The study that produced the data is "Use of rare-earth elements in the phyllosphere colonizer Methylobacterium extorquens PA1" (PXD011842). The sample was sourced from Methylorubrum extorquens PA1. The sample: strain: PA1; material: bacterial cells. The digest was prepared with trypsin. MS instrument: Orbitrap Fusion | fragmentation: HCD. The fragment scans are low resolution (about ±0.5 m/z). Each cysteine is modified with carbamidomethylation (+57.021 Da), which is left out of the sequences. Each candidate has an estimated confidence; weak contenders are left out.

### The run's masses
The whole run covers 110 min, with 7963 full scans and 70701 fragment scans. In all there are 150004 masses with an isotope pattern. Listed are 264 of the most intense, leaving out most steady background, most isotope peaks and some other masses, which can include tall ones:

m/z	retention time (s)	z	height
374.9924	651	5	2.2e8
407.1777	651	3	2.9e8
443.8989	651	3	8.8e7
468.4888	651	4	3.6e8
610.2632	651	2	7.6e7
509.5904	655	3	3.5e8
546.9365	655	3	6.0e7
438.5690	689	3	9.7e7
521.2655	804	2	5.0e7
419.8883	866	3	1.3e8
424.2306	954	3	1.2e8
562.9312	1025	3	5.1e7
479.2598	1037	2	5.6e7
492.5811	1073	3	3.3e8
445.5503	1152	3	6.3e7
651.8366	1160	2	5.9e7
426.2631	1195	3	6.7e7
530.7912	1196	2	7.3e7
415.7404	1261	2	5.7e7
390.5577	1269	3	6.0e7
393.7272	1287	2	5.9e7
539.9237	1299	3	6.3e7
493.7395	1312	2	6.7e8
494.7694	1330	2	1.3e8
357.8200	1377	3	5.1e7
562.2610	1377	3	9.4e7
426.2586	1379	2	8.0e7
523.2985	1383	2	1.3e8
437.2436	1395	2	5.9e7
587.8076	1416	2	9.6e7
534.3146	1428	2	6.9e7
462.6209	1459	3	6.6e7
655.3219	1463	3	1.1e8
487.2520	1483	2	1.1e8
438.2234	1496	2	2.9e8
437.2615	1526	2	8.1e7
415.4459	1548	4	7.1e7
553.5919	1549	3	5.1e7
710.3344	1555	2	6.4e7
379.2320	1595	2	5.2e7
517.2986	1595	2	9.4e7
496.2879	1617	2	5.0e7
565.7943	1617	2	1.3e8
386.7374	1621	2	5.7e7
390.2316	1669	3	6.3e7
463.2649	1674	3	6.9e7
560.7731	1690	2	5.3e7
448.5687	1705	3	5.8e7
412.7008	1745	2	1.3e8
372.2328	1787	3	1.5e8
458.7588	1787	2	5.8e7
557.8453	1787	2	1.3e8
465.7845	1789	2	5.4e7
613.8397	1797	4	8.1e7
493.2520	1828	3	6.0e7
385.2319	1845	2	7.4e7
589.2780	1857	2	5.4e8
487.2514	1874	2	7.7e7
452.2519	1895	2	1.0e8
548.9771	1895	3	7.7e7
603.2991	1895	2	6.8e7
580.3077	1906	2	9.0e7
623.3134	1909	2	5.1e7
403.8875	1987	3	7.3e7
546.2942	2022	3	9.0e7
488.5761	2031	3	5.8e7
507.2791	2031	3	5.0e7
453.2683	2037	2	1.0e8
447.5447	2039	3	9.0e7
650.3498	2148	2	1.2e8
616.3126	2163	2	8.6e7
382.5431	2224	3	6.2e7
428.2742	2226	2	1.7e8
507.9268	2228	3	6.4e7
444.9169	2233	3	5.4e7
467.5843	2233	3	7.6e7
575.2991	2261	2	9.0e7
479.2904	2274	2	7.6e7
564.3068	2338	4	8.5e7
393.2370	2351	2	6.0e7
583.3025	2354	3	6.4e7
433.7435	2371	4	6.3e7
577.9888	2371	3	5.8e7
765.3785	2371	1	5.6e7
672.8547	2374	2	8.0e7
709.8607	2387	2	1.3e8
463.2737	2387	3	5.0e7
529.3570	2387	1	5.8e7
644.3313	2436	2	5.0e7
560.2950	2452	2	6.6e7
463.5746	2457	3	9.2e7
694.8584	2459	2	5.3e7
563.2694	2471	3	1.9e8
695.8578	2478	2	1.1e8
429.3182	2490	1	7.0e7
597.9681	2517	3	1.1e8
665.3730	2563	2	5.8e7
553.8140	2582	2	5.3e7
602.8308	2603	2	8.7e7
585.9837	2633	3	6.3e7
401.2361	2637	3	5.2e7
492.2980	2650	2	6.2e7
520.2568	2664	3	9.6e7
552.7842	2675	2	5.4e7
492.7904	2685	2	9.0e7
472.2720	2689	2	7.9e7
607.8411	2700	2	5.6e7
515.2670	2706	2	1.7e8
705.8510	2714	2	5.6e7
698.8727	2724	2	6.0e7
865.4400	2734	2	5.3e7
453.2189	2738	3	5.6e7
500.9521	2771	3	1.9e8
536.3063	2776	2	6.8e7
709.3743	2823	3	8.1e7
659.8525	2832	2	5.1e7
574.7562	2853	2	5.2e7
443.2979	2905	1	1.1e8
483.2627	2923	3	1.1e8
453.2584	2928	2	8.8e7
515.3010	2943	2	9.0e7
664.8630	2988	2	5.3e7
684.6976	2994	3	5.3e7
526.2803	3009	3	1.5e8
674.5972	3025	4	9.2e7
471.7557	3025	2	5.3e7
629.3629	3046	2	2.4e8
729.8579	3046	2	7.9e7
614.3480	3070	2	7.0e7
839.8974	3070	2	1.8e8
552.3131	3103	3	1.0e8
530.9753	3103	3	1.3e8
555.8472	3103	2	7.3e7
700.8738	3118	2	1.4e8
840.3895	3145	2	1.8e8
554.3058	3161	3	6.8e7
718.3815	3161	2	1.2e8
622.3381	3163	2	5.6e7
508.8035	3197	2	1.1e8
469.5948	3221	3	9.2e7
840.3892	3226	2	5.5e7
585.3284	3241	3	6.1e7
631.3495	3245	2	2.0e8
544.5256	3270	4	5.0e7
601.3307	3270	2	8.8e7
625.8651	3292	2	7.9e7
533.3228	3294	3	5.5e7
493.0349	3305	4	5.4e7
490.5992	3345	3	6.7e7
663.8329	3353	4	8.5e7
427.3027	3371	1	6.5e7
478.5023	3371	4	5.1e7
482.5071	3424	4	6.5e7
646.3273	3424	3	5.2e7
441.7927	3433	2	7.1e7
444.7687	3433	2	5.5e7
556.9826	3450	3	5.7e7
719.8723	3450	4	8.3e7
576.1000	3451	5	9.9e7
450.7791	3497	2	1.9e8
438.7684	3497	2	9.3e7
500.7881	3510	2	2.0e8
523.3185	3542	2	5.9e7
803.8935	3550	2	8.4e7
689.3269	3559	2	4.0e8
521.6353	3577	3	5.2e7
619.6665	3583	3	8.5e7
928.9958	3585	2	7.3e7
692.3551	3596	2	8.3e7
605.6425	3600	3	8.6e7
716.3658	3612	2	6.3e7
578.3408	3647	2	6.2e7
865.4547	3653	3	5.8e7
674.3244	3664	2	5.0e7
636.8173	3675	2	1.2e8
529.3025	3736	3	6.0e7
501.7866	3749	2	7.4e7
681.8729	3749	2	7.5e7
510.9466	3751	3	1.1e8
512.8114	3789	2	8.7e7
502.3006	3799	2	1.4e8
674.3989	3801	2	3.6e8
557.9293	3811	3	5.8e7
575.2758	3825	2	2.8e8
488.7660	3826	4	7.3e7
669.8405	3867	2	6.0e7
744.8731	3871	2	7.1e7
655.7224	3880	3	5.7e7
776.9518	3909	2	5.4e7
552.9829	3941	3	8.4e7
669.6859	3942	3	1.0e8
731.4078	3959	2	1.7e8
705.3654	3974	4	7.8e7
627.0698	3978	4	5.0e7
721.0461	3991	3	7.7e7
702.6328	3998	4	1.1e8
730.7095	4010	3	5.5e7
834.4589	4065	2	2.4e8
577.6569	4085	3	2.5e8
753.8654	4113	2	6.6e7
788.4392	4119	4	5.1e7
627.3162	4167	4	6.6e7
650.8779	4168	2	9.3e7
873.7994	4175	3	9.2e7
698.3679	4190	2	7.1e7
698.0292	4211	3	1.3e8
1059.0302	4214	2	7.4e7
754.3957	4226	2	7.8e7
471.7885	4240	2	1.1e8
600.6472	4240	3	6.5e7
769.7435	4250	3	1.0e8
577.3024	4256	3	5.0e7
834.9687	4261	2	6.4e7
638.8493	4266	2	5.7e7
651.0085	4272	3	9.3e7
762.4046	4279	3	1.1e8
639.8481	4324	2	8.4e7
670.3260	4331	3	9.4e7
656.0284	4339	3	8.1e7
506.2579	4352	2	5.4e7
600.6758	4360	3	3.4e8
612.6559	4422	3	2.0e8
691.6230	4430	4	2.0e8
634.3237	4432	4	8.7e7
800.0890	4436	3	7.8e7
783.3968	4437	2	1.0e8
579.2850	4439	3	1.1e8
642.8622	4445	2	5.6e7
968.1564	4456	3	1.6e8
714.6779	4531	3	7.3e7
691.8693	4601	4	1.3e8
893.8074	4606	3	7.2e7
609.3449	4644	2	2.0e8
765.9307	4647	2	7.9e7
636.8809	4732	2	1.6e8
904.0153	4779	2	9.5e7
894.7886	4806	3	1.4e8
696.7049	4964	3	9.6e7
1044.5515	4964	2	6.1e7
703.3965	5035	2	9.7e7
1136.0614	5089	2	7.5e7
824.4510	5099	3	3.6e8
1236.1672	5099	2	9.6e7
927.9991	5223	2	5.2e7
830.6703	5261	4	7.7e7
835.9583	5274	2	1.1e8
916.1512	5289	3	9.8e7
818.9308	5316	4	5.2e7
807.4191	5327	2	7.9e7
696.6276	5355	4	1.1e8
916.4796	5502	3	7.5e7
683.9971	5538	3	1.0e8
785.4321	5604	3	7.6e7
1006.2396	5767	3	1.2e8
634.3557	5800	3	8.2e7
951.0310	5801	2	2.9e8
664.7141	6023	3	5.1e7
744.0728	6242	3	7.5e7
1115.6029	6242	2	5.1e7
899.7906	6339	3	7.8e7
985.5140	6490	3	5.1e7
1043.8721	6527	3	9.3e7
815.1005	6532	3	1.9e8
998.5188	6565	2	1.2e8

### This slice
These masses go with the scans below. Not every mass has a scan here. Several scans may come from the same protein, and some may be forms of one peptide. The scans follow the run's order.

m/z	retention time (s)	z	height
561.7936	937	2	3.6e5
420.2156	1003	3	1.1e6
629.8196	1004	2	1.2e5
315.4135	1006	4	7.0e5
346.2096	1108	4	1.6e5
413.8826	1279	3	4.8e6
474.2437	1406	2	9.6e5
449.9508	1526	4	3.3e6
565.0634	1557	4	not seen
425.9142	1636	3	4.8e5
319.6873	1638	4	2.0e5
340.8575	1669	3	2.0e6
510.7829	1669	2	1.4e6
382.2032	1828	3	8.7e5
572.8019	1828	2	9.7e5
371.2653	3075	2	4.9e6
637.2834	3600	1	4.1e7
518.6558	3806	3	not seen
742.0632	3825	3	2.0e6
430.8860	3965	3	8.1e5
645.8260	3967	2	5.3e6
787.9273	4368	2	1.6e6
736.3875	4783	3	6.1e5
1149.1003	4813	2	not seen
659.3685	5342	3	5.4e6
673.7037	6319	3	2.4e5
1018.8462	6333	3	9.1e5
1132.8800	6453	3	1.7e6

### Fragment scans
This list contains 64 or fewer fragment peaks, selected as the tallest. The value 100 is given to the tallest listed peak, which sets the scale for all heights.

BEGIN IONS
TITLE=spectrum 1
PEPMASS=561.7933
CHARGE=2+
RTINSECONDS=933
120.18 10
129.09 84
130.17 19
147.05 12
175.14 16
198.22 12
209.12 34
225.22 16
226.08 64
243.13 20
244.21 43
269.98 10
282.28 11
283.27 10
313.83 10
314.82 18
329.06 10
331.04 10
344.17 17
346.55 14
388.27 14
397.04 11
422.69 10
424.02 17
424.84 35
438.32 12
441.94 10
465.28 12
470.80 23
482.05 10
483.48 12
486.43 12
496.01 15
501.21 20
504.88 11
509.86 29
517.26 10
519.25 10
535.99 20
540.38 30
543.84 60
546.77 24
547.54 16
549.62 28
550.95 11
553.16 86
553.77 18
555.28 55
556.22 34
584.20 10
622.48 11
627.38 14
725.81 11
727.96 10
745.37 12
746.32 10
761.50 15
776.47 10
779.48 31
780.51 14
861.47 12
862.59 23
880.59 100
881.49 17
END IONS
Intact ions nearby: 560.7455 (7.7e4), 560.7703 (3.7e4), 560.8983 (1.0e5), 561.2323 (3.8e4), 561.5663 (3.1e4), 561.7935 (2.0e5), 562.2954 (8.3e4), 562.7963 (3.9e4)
Leading candidate: NKTYDLGSPK
Confidence: very high, 99%
Competing matches: none found
Matched peaks: {"129.09": "y1-H2O", "147.05": "y1", "225.22": "b2-H2O", "226.08": "y2-H2O or b2-NH3", "243.13": "b2", "244.21": "y2", "331.04": "y3", "344.17": "b3", "388.27": "y4", "501.21": "y5", "504.88": "y9++", "553.16": "prec-H2O++", "622.48": "b5", "779.48": "y7", "780.51": "y7 13C", "861.47": "b8-H2O", "880.59": "y8", "881.49": "y8 13C"}

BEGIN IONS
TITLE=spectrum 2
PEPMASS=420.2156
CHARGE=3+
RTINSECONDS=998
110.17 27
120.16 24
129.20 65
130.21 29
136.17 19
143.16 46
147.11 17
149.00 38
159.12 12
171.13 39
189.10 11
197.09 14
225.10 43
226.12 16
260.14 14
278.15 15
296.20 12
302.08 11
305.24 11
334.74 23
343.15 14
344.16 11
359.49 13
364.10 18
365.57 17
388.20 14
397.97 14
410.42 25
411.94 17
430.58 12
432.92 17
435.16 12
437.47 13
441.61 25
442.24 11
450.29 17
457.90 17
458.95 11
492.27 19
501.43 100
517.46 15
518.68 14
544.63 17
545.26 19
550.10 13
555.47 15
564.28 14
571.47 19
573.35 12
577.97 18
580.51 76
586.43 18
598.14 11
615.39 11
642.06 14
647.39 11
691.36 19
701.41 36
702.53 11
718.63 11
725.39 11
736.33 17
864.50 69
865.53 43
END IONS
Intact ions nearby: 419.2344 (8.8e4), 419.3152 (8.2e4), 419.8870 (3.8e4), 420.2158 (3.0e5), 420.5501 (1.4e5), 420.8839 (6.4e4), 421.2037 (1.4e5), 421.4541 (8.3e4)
Leading candidate: VASHYDRPWK
Confidence: very high, 99%
Competing matches: none found
Matched peaks: {"110.17": "immonium H", "129.20": "y1-H2O", "136.17": "immonium Y", "143.16": "a2", "147.11": "y1", "159.12": "immonium W", "171.13": "b2", "432.92": "y6++", "501.43": "y7++", "545.26": "y8++", "580.51": "y9++", "586.43": "y4", "701.41": "y5", "702.53": "y5 13C", "864.50": "y6", "865.53": "y6 13C"}

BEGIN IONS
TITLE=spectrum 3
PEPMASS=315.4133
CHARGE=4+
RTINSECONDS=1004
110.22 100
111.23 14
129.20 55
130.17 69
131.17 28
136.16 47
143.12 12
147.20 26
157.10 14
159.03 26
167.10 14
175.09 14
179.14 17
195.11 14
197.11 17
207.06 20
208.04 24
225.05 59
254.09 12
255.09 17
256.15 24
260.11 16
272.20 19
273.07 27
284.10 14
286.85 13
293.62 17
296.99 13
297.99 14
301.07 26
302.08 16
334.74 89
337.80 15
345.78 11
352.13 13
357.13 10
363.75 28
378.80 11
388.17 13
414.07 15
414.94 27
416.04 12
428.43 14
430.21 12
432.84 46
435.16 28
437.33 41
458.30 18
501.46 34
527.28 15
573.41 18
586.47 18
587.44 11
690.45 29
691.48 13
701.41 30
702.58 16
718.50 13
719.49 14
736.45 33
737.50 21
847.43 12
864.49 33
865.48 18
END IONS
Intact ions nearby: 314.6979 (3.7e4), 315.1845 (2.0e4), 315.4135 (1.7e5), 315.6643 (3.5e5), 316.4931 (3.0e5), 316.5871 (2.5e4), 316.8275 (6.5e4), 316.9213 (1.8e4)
The same neutral mass as scan 2, in a different charge state and at about the same time. Recurring here: scan 2's y1, y4, y5, y6, y6++ and y7++.
Leading candidate: VASHYDRPWK
Confidence: very high, 99%
Competing matches: none found
Matched peaks: {"110.22": "immonium H", "129.20": "y1-H2O", "136.16": "immonium Y", "143.12": "a2", "147.20": "y1", "159.03": "immonium W", "334.74": "y7+++", "430.21": "y3", "432.84": "y6++", "501.46": "y7++", "586.47": "y4", "701.41": "y5", "702.58": "y5 13C", "864.49": "y6", "865.48": "y6 13C"}

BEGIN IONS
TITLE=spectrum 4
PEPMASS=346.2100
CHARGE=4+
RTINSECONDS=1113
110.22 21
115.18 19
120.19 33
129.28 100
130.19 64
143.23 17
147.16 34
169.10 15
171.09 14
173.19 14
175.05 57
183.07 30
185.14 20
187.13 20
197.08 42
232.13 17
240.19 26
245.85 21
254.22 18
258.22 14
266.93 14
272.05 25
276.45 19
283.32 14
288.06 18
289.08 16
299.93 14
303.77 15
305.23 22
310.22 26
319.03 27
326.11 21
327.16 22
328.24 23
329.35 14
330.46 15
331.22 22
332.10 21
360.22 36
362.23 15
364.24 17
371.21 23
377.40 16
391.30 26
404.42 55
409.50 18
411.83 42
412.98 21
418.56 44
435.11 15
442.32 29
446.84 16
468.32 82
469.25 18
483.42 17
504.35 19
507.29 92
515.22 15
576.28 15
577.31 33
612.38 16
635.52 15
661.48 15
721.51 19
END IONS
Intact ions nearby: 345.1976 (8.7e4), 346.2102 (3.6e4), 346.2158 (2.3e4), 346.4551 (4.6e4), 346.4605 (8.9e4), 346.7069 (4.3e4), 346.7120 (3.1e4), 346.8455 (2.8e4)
Leading candidate: KPKRPLSALDEK
Confidence: high, 95%
Competing matches: none found
Matched peaks: {"147.16": "y1", "391.30": "y3", "404.42": "b7++", "418.56": "y11+++", "504.35": "y4"}

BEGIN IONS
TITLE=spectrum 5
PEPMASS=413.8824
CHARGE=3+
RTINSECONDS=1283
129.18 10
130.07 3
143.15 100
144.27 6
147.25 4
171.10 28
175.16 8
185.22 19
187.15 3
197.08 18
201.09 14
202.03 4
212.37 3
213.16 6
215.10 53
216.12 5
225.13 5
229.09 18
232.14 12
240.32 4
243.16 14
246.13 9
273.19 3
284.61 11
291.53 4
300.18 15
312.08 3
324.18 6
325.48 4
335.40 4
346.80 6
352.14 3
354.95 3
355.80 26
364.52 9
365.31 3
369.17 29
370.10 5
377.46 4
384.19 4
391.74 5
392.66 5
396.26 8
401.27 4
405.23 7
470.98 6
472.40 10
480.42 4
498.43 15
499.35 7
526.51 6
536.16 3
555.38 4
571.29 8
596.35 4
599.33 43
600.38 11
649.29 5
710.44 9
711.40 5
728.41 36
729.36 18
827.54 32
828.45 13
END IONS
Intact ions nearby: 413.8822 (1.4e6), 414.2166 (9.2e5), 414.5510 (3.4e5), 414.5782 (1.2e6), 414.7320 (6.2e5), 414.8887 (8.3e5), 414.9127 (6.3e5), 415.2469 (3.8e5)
Leading candidate: AVEIVETEHGR
Confidence: very high, 99%
Competing matches: none found
Matched peaks: {"143.15": "a2", "171.10": "b2", "175.16": "y1", "185.22": "y3++", "215.10": "y2-NH3", "232.14": "y2", "300.18": "b3 or y5++", "355.80": "y6-H2O++", "364.52": "y6++", "369.17": "y3", "370.10": "y3 13C", "599.33": "y5", "600.38": "y5 13C", "728.41": "y6", "729.36": "y6 13C", "827.54": "y7", "828.45": "y7 13C"}

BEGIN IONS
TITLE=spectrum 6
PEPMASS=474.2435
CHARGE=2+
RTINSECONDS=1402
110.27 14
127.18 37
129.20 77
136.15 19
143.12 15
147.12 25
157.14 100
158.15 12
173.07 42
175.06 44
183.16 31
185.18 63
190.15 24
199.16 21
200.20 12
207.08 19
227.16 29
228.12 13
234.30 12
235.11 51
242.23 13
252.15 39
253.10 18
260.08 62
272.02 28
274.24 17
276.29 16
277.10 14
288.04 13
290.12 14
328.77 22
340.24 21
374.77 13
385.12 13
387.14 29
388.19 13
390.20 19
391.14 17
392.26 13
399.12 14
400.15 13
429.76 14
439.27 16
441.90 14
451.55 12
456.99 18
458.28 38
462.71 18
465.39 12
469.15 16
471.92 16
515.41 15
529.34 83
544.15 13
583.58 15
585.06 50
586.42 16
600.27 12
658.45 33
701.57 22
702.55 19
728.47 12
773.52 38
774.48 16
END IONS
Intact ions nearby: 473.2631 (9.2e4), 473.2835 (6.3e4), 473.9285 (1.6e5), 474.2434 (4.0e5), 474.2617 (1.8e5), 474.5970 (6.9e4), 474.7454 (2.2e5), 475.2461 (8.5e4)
Leading candidate: SSDEAALVR
Confidence: very high, 99%
Competing matches: none found
Matched peaks: {"147.12": "a2", "157.14": "y1-H2O or b2-H2O", "175.06": "y1 or b2", "272.02": "b3-H2O", "274.24": "y2", "290.12": "b3", "458.28": "y4", "465.39": "prec-H2O++", "529.34": "y5", "658.45": "y6", "773.52": "y7", "774.48": "y7 13C"}

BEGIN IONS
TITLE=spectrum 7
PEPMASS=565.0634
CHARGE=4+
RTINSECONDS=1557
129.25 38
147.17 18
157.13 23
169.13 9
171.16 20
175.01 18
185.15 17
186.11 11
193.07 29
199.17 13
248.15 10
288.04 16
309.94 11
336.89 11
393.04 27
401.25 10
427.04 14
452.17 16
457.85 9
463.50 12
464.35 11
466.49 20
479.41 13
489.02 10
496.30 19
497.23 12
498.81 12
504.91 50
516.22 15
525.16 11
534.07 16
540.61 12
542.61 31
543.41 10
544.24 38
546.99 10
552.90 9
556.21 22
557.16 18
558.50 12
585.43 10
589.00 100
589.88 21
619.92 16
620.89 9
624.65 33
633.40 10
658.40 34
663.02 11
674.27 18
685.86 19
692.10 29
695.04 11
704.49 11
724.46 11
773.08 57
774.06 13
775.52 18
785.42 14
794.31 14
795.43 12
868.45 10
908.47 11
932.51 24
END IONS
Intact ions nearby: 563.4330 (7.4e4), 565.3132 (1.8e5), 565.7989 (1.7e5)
Leading candidate: SPSEAIKPTVAPAPPEKPERR
Confidence: very high, 99%
Competing matches: none found
Matched peaks: {"157.13": "a2 or y1-H2O", "175.01": "y1", "185.15": "b2", "401.25": "b4", "504.91": "y8++", "585.43": "b6", "589.00": "y10++", "624.65": "y11++", "674.27": "y12++ or b14++", "773.08": "y14++"}

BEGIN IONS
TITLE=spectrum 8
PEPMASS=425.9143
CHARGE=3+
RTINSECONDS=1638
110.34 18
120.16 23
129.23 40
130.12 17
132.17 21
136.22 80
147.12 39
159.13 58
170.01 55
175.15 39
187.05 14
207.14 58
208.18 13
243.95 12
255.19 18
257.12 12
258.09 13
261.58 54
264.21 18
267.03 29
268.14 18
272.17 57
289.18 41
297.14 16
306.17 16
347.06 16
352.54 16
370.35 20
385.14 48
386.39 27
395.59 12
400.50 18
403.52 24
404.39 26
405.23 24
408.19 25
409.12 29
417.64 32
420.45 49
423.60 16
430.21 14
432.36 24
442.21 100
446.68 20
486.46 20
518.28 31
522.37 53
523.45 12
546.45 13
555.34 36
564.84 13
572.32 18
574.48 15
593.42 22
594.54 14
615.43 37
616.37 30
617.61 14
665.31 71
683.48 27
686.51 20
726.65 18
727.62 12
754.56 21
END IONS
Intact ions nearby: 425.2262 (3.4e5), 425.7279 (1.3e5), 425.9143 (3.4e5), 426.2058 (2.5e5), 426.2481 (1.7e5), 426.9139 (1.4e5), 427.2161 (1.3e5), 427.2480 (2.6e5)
Leading candidate: VRADIQAHLPR
Confidence: very high, 99%
Competing matches: none found
Matched peaks: {"175.15": "y1", "255.19": "y2-NH3", "272.17": "y2", "297.14": "y5++", "385.14": "y3", "417.64": "y7++", "442.21": "b4", "522.37": "y4", "523.45": "y4 13C", "555.34": "b5", "593.42": "y5", "683.48": "b6"}

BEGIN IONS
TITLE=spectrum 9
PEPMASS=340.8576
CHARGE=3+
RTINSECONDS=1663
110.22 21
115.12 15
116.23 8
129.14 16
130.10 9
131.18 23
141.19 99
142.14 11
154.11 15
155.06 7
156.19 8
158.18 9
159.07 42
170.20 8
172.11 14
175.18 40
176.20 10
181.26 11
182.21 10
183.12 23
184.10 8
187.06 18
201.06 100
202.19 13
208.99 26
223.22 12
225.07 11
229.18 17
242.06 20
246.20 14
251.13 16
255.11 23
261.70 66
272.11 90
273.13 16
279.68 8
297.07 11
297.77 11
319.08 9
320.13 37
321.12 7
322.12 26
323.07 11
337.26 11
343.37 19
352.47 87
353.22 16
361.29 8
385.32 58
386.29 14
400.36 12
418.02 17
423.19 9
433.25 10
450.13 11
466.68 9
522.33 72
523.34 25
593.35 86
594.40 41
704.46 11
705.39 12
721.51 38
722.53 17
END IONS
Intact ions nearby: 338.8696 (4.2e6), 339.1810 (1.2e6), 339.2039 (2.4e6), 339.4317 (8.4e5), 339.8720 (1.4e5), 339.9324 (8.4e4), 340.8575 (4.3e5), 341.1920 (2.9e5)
Against scan 8, this peptide measures about 255.17 Da lighter. Recurring here: scan 8's y1, y2, y3, y4, y5 and y7++. Shifted by that mass: that scan's b4 to 187.06 (b2 here).
Leading candidate: ADIQAHLPR
Confidence: very high, 99%
Competing matches: none found
Matched peaks: {"110.22": "immonium H", "159.07": "a2", "175.18": "y1", "187.06": "b2", "255.11": "y2-NH3", "261.70": "y4++", "272.11": "y2", "361.29": "y6++", "385.32": "y3", "386.29": "y3 13C", "418.02": "y7++", "522.33": "y4", "523.34": "y4 13C", "593.35": "y5", "594.40": "y5 13C", "721.51": "y6", "722.53": "y6 13C"}

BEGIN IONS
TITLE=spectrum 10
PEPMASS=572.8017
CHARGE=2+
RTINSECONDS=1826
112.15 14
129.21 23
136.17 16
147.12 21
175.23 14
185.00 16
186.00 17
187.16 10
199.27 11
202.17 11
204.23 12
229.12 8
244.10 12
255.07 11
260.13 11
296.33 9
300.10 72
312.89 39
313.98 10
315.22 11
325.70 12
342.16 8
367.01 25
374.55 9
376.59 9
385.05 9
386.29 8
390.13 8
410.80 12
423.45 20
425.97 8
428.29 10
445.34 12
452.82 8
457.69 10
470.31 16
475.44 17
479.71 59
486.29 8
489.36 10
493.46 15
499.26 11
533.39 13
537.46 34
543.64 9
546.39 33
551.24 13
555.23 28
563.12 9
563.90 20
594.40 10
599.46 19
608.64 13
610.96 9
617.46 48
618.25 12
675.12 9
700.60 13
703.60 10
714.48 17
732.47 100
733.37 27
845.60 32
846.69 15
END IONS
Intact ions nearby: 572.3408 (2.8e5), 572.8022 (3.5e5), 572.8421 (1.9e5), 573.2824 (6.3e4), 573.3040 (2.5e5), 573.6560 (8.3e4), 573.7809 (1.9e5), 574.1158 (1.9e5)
Leading candidate: ADLLDAAGRDK
Confidence: very high, 99%
Competing matches: none found
Matched peaks: {"129.21": "y1-H2O", "147.12": "y1", "300.10": "b3", "367.01": "y7++", "423.45": "y8++", "475.44": "y4", "479.71": "y9++", "537.46": "y10++", "546.39": "y5", "563.90": "prec-H2O++", "599.46": "b6 or y6-H2O", "617.46": "y6", "732.47": "y7", "733.37": "y7 13C", "845.60": "y8", "846.69": "y8 13C"}

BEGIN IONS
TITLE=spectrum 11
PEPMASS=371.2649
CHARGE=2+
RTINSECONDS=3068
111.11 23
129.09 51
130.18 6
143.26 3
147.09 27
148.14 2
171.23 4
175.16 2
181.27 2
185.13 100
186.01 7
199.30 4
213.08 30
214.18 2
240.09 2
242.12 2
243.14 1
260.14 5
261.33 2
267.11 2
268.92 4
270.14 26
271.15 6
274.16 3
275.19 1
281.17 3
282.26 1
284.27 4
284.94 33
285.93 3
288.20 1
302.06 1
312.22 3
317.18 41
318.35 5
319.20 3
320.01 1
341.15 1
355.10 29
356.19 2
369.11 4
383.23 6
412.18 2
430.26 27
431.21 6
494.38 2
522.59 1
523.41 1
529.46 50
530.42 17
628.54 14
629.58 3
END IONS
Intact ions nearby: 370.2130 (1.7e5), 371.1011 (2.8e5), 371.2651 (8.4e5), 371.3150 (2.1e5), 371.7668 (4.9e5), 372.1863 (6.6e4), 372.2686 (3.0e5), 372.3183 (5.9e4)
Leading candidate: LVVIGLK
Confidence: very high, 99%
Competing matches: none found
Matched peaks: {"129.09": "y1-H2O", "147.09": "y1", "185.13": "a2", "213.08": "b2", "242.12": "y2-H2O", "260.14": "y2", "284.27": "a3", "312.22": "b3", "317.18": "y3", "430.26": "y4", "431.21": "y4 13C", "529.46": "y5", "530.42": "y5 13C", "628.54": "y6", "629.58": "y6 13C"}

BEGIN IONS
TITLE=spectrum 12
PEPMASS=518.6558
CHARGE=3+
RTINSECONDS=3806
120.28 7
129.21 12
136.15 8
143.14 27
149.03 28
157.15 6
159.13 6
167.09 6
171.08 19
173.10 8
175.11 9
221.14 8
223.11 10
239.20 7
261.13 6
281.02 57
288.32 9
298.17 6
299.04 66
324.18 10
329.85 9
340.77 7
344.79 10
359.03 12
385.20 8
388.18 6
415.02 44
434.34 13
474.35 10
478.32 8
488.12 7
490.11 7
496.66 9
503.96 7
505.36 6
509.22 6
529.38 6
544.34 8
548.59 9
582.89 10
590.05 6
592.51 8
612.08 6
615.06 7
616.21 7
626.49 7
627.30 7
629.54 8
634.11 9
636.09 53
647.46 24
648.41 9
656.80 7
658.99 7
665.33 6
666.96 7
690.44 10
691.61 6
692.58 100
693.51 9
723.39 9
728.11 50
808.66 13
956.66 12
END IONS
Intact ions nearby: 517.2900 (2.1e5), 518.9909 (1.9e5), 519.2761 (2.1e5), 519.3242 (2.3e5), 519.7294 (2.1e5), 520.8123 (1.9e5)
Leading candidate: VALSARPIVPYVLR
Confidence: very high, 99%
Competing matches: none found
Matched peaks: {"136.15": "immonium Y", "143.14": "a2", "157.15": "y1-H2O", "171.08": "b2", "175.11": "y1", "288.32": "y2", "324.18": "y5++", "592.51": "y10++", "634.11": "b12++", "636.09": "y11++", "647.46": "y5", "648.41": "y5 13C", "690.44": "b13++", "692.58": "y12++", "728.11": "y13++", "808.66": "b8", "956.66": "y8"}

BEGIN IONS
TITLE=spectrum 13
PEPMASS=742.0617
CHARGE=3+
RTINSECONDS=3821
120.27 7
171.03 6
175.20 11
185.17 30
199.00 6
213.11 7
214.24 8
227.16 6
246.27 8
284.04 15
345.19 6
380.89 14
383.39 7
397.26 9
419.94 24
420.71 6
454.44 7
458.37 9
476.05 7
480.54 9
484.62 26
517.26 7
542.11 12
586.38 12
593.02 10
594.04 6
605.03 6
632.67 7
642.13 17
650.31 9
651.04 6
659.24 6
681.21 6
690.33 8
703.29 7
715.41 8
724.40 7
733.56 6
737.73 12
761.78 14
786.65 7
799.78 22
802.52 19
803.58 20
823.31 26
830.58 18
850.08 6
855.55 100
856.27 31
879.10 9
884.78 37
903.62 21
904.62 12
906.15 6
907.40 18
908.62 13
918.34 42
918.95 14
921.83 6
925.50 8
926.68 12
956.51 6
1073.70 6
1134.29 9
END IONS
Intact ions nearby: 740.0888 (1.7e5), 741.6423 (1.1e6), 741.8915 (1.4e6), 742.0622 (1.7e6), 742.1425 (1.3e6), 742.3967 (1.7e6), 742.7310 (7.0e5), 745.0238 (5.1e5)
Leading candidate: QVQHAITFPEGLTSEQIVAR
Confidence: very high, 99%
Competing matches: none found
Matched peaks: {"120.27": "immonium F", "175.20": "y1", "246.27": "y2", "345.19": "y3", "458.37": "y4", "586.38": "y5", "593.02": "y11-H2O++", "605.03": "b11++", "650.31": "y12++", "715.41": "y6", "802.52": "y7", "903.62": "y8", "904.62": "y8 13C", "907.40": "b8-H2O", "925.50": "b8", "1073.70": "y10"}

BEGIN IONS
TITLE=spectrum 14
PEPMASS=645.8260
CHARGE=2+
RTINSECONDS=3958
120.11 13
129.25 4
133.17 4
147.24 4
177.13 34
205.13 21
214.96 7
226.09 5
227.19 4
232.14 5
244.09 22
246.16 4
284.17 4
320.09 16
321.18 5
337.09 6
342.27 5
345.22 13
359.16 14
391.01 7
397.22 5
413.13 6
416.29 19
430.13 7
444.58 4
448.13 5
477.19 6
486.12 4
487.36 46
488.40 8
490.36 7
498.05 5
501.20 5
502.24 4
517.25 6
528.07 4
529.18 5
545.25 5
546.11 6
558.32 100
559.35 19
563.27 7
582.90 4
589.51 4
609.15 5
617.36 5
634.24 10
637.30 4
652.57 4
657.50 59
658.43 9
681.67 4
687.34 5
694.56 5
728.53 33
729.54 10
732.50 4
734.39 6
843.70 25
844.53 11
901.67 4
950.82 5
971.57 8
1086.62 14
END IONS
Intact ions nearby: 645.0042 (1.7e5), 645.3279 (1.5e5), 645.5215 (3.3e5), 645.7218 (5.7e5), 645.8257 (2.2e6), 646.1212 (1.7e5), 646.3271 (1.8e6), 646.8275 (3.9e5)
Leading candidate: GFDQDAVAAALRG
Confidence: very high, 99%
Competing matches: none found
Matched peaks: {"120.11": "immonium F", "177.13": "a2", "205.13": "b2", "232.14": "y2", "320.09": "b3", "345.22": "y3", "416.29": "y4", "430.13": "b4-H2O", "448.13": "b4", "487.36": "y5", "488.40": "y5 13C", "545.25": "b5-H2O", "558.32": "y6", "559.35": "y6 13C", "563.27": "b5", "634.24": "b6", "657.50": "y7", "658.43": "y7 13C", "728.53": "y8", "729.54": "y8 13C", "843.70": "y9", "844.53": "y9 13C", "971.57": "y10", "1086.62": "y11"}

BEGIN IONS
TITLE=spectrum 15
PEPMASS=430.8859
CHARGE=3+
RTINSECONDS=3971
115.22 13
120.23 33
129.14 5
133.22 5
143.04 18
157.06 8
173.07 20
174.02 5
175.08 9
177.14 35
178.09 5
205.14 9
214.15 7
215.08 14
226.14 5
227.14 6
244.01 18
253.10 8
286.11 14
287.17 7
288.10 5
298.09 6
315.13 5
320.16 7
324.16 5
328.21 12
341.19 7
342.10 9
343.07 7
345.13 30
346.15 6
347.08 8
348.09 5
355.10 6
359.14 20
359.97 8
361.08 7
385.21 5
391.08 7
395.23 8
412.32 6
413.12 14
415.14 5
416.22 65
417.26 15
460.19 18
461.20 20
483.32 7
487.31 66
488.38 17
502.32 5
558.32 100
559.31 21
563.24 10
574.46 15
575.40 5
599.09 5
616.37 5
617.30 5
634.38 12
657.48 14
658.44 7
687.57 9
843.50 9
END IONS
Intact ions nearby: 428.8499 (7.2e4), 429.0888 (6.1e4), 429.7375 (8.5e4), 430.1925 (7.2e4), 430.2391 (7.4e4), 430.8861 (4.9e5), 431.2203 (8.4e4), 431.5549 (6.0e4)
The same neutral mass as scan 14, at another charge and at about the same time. Recurring here: scan 14's b5, b6, y3, y4, y5, y6, y7 and y9.
Leading candidate: GFDQDAVAAALRG
Confidence: very high, 99%
Competing matches: none found
Matched peaks: {"120.23": "immonium F", "173.07": "y3++", "177.14": "a2", "205.14": "b2", "214.15": "y2-H2O", "215.08": "y2-NH3", "320.16": "b3", "328.21": "y3-NH3", "345.13": "y3", "416.22": "y4", "417.26": "y4 13C", "487.31": "y5", "488.38": "y5 13C", "558.32": "y6", "559.31": "y6 13C", "563.24": "b5", "634.38": "b6", "657.48": "y7", "658.44": "y7 13C", "843.50": "y9"}

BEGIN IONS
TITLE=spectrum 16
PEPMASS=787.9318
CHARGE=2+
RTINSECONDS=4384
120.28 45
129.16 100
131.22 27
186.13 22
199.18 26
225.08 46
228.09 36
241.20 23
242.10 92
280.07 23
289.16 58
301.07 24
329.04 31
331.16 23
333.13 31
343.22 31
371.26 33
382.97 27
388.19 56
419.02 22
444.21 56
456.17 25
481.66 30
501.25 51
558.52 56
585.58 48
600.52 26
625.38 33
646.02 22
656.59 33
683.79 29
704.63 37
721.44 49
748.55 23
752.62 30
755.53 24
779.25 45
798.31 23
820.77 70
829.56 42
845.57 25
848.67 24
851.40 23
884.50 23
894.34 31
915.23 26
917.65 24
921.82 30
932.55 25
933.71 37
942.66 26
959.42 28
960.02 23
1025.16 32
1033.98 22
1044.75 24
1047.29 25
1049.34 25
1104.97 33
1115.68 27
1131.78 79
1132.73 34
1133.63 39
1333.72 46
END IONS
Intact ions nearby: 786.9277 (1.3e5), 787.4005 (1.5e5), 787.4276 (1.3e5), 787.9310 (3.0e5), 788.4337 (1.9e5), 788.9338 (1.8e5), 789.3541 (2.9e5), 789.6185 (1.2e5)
Leading candidate: LQSDPTIVYGLVGGR
Confidence: very high, 99%
Competing matches: none found
Matched peaks: {"225.08": "b2-NH3", "242.10": "b2", "289.16": "y3", "301.07": "a3", "329.04": "b3", "388.19": "y4", "444.21": "b4", "501.25": "y5", "558.52": "y6", "625.38": "b6-NH3", "721.44": "y7", "755.53": "b7", "779.25": "prec-H2O++", "820.77": "y8", "933.71": "y9", "1131.78": "y11", "1132.73": "y11 13C", "1333.72": "y13"}

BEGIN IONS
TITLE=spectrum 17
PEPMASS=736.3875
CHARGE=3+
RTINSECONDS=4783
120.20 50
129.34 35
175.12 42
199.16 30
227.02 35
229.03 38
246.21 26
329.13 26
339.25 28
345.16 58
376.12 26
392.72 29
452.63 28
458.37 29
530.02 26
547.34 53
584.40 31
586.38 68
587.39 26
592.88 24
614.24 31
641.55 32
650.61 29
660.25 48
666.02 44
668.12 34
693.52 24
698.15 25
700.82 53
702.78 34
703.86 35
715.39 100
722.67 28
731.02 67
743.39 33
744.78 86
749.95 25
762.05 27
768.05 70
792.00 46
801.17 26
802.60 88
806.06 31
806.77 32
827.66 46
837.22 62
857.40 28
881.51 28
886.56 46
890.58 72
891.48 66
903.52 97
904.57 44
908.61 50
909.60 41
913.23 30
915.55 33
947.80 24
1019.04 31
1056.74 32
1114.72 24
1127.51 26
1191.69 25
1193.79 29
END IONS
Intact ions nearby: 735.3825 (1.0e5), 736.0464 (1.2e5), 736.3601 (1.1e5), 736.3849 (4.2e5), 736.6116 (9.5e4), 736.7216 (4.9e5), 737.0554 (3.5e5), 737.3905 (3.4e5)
Compared with scan 13, the neutral mass is about 17.02 Da lighter. Shared peaks include scan 13's y2, y3, y4, y5, y6, y7, y8 and y12++. Shifted by that mass: that scan's b8 to 908.61.
Leading candidate: [-17.0265]-QVQHAITFPEGLTSEQIVAR
Confidence: very high, 99%
Competing matches: none found
Matched peaks: {"120.20": "immonium F", "175.12": "y1", "246.21": "y2", "339.25": "b3", "345.16": "y3", "452.63": "y8++", "458.37": "y4", "547.34": "b5", "586.38": "y5", "587.39": "y5 13C", "592.88": "y11-H2O++", "650.61": "y12++", "660.25": "b6", "715.39": "y6", "802.60": "y7", "903.52": "y8", "904.57": "y8 13C", "908.61": "b8", "1191.69": "b11"}

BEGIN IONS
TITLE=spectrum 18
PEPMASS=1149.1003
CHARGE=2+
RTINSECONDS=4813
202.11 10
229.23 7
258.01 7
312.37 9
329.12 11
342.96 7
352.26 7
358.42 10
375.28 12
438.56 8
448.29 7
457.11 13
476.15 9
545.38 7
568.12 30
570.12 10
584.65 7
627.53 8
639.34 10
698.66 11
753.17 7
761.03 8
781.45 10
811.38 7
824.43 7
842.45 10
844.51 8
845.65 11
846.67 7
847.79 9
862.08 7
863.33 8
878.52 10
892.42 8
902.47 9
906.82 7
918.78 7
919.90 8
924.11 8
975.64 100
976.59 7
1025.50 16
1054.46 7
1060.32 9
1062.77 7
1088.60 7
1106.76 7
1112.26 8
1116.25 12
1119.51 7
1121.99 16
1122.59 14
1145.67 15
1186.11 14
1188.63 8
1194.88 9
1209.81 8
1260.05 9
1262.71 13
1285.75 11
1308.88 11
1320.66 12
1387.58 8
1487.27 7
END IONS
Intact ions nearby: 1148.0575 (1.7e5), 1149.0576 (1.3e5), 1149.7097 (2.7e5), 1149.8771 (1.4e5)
Leading candidate: ATPYNTYVIEGLPPGPIANPGR
Confidence: high, 90%
Competing matches: none found
Matched peaks: {"329.12": "y3", "627.53": "y6", "781.45": "y8", "811.38": "b7", "878.52": "y9", "892.42": "b8-H2O", "924.11": "y18-H2O++", "975.64": "y10", "976.59": "y10 13C", "1088.60": "y11", "1145.67": "y12"}

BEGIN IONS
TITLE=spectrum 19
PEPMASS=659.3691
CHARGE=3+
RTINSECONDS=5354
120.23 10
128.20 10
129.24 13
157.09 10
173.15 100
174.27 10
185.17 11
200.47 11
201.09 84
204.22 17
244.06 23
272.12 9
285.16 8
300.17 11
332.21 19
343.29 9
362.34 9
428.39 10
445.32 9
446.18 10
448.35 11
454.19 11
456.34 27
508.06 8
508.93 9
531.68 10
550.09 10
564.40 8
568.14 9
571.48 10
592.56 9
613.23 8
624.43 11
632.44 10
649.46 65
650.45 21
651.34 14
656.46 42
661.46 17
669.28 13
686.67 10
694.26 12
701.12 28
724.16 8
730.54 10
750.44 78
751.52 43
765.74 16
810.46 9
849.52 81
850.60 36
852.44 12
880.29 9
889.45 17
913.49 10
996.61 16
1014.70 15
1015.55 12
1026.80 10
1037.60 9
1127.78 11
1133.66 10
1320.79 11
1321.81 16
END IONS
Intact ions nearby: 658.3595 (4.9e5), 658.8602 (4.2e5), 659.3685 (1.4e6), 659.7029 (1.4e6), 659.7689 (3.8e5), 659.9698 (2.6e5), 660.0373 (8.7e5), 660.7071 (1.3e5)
Leading candidate: SLVDKIPCTIVTGFLGAGK
Confidence: very high, 99%
Competing matches: none found
Matched peaks: {"120.23": "immonium F", "173.15": "a2", "201.09": "b2", "204.22": "y2", "272.12": "b5++ or a3", "300.17": "b3", "332.21": "y4", "445.32": "y5", "508.06": "b9++", "564.40": "b10++", "649.46": "y7", "650.45": "y7 13C", "656.46": "b6", "750.44": "y8", "751.52": "y8 13C", "849.52": "y9", "850.60": "y9 13C", "913.49": "b8", "996.61": "b9-H2O", "1014.70": "b9", "1015.55": "b9 13C", "1127.78": "b10", "1320.79": "y13"}

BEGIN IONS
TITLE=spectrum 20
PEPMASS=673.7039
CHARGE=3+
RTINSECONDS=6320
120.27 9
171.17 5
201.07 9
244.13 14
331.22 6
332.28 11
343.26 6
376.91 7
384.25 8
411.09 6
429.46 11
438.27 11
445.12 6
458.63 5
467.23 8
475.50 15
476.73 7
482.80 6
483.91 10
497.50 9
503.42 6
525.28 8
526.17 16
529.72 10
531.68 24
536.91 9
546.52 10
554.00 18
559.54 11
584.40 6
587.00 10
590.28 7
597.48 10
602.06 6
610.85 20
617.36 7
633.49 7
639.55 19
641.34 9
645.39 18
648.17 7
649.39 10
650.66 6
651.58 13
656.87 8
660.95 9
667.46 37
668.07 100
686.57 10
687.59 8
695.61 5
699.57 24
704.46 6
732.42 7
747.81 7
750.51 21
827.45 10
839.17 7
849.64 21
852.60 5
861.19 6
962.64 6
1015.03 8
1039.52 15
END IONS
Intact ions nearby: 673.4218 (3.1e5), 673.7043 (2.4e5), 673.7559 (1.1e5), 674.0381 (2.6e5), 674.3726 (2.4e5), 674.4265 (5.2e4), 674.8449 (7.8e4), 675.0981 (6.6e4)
Against scan 19, the neutral mass is about 43.00 Da heavier. Shared peaks include that scan's y4, y7, y8 and y9. Moved by the same mass, divided by the ion's charge: that scan's b2 to 244.13, b3 to 343.26, b6 to 699.57, b9++ to 529.72.
Leading candidate: [+43.0058]-SLVDKIPCTIVTGFLGAGK
Confidence: high, 85%
Competing matches: none found
Matched peaks: {"120.27": "immonium F", "244.13": "b2", "332.28": "y4", "343.26": "b3", "529.72": "b9++", "649.39": "y7", "660.95": "y13++", "668.07": "prec-H2O+++", "699.57": "b6", "732.42": "y8-H2O", "750.51": "y8", "839.17": "y16++", "849.64": "y9", "962.64": "y10", "1039.52": "b9-H2O"}

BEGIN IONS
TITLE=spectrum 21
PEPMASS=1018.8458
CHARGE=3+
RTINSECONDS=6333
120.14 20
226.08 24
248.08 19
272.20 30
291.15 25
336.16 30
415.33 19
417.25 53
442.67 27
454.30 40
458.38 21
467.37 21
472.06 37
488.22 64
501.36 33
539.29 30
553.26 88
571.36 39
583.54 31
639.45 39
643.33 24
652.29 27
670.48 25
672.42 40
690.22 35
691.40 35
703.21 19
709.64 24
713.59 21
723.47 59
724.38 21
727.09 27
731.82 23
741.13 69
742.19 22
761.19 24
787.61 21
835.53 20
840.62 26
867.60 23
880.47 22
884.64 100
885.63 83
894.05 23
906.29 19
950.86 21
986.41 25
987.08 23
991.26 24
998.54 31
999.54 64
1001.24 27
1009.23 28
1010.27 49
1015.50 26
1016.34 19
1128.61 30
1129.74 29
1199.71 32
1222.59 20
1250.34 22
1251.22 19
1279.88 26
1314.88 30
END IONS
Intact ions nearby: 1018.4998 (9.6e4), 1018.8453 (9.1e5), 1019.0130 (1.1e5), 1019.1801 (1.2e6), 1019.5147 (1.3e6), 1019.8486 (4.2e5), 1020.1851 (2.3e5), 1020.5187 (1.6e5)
Leading candidate: VTVDGVVAVVDGPAVAAGMFAEDPDALANQR
Confidence: very high, 99%
Competing matches: none found
Matched peaks: {"120.14": "immonium F", "272.20": "a3", "415.33": "b4", "417.25": "y3", "454.30": "b5-H2O", "472.06": "b5", "488.22": "y4", "553.26": "b6-H2O", "571.36": "b6", "652.29": "b7-H2O", "670.48": "b7", "672.42": "y6", "690.22": "b15++", "723.47": "b8-H2O", "724.38": "b8-H2O 13C", "761.19": "b17++", "787.61": "y7", "840.62": "b9", "884.64": "y8", "999.54": "y9", "1001.24": "y20++", "1128.61": "y10", "1199.71": "y11", "1279.88": "b14"}

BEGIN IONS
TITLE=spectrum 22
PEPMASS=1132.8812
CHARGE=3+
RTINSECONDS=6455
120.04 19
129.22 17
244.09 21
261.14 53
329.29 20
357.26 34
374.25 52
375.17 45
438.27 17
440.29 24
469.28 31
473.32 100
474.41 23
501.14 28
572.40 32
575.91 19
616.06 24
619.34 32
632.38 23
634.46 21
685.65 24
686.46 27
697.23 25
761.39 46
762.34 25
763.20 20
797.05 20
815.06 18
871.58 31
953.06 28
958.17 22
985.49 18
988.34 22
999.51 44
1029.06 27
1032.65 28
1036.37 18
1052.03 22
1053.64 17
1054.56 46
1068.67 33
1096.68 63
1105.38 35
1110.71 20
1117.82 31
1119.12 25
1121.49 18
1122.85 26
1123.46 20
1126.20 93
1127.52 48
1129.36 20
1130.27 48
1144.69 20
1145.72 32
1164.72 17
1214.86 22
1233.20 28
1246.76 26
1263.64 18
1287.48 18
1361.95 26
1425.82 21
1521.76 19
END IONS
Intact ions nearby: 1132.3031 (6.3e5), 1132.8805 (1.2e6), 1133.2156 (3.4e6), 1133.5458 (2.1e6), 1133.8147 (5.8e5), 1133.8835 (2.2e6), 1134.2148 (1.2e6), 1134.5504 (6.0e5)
Leading candidate: AADQSVDHDNPLEEVFEDQILCADLVVLNK
Confidence: high, 90%
Competing matches: none found
Matched peaks: {"120.04": "immonium F", "129.22": "y1-H2O", "244.09": "y2-NH3", "261.14": "y2", "357.26": "y3-NH3", "374.25": "y3", "473.32": "y4", "474.41": "y4 13C", "572.40": "y5", "575.91": "b11++", "632.38": "b12++", "761.39": "b14++", "871.58": "y8", "1036.37": "b10-NH3", "1144.69": "y10", "1263.64": "b12 or b22++", "1287.48": "y22++", "1521.76": "b14"}

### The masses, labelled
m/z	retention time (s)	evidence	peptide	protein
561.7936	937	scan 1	NKTYDLGSPK	mltG
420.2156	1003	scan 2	VASHYDRPWK	cobW
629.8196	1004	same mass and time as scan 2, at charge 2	VASHYDRPWK	cobW
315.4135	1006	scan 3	VASHYDRPWK	cobW
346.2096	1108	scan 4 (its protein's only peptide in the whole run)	KPKRPLSALDEK	Cytochrome ubiquinol oxidase subunit I (A0A1S1P2X3) (rests on one peptide)
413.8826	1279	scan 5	AVEIVETEHGR	cobW
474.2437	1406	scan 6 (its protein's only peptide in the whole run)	SSDEAALVR	Uncharacterized protein (A0A1S1P9U6) (rests on one peptide)
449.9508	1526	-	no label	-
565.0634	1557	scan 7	SPSEAIKPTVAPAPPEKPERR	mltG
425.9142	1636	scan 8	VRADIQAHLPR	cobW
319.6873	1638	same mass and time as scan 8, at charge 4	VRADIQAHLPR	cobW
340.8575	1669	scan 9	ADIQAHLPR	cobW
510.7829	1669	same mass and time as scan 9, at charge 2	ADIQAHLPR	cobW
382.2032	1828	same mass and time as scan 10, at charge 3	ADLLDAAGRDK	cobW
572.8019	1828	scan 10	ADLLDAAGRDK	cobW
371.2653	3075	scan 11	LVVIGLK	cobW
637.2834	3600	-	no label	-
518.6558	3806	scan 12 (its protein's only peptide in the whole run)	VALSARPIVPYVLR	Flagellar motor protein MotB (A0AAX3WA65) (rests on one peptide)
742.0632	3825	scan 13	QVQHAITFPEGLTSEQIVAR	mltG
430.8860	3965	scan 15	GFDQDAVAAALRG	cobW
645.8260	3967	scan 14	GFDQDAVAAALRG	cobW
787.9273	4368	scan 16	LQSDPTIVYGLVGGR	mltG
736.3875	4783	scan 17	[-17.0265]-QVQHAITFPEGLTSEQIVAR	mltG
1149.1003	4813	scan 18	ATPYNTYVIEGLPPGPIANPGR	mltG
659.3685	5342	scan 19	SLVDKIPCTIVTGFLGAGK	a variant or close relative of cobW
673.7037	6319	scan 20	[+43.0058]-SLVDKIPCTIVTGFLGAGK	a variant or close relative of cobW
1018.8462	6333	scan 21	VTVDGVVAVVDGPAVAAGMFAEDPDALANQR	cobW
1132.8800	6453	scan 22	AADQSVDHDNPLEEVFEDQILCADLVVLNK	cobW

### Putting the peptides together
- Scans 1, 7, 13, 16, 17 and 18: 5 peptides of Endolytic murein transglycosylase (mltG, A0A1P8QKY2, Methylorubrum extorquens). These scans cover residues 28-48, 157-176, 277-291, 306-327 and 450-459 of its 467 residues.
- Scans 2, 3, 5, 8, 9, 10, 11, 14, 15, 19, 20, 21 and 22: 10 peptides of Cobalamin biosynthesis protein CobW (cobW, A0AAX3WLI1, Methylorubrum extorquens) or of its close relatives.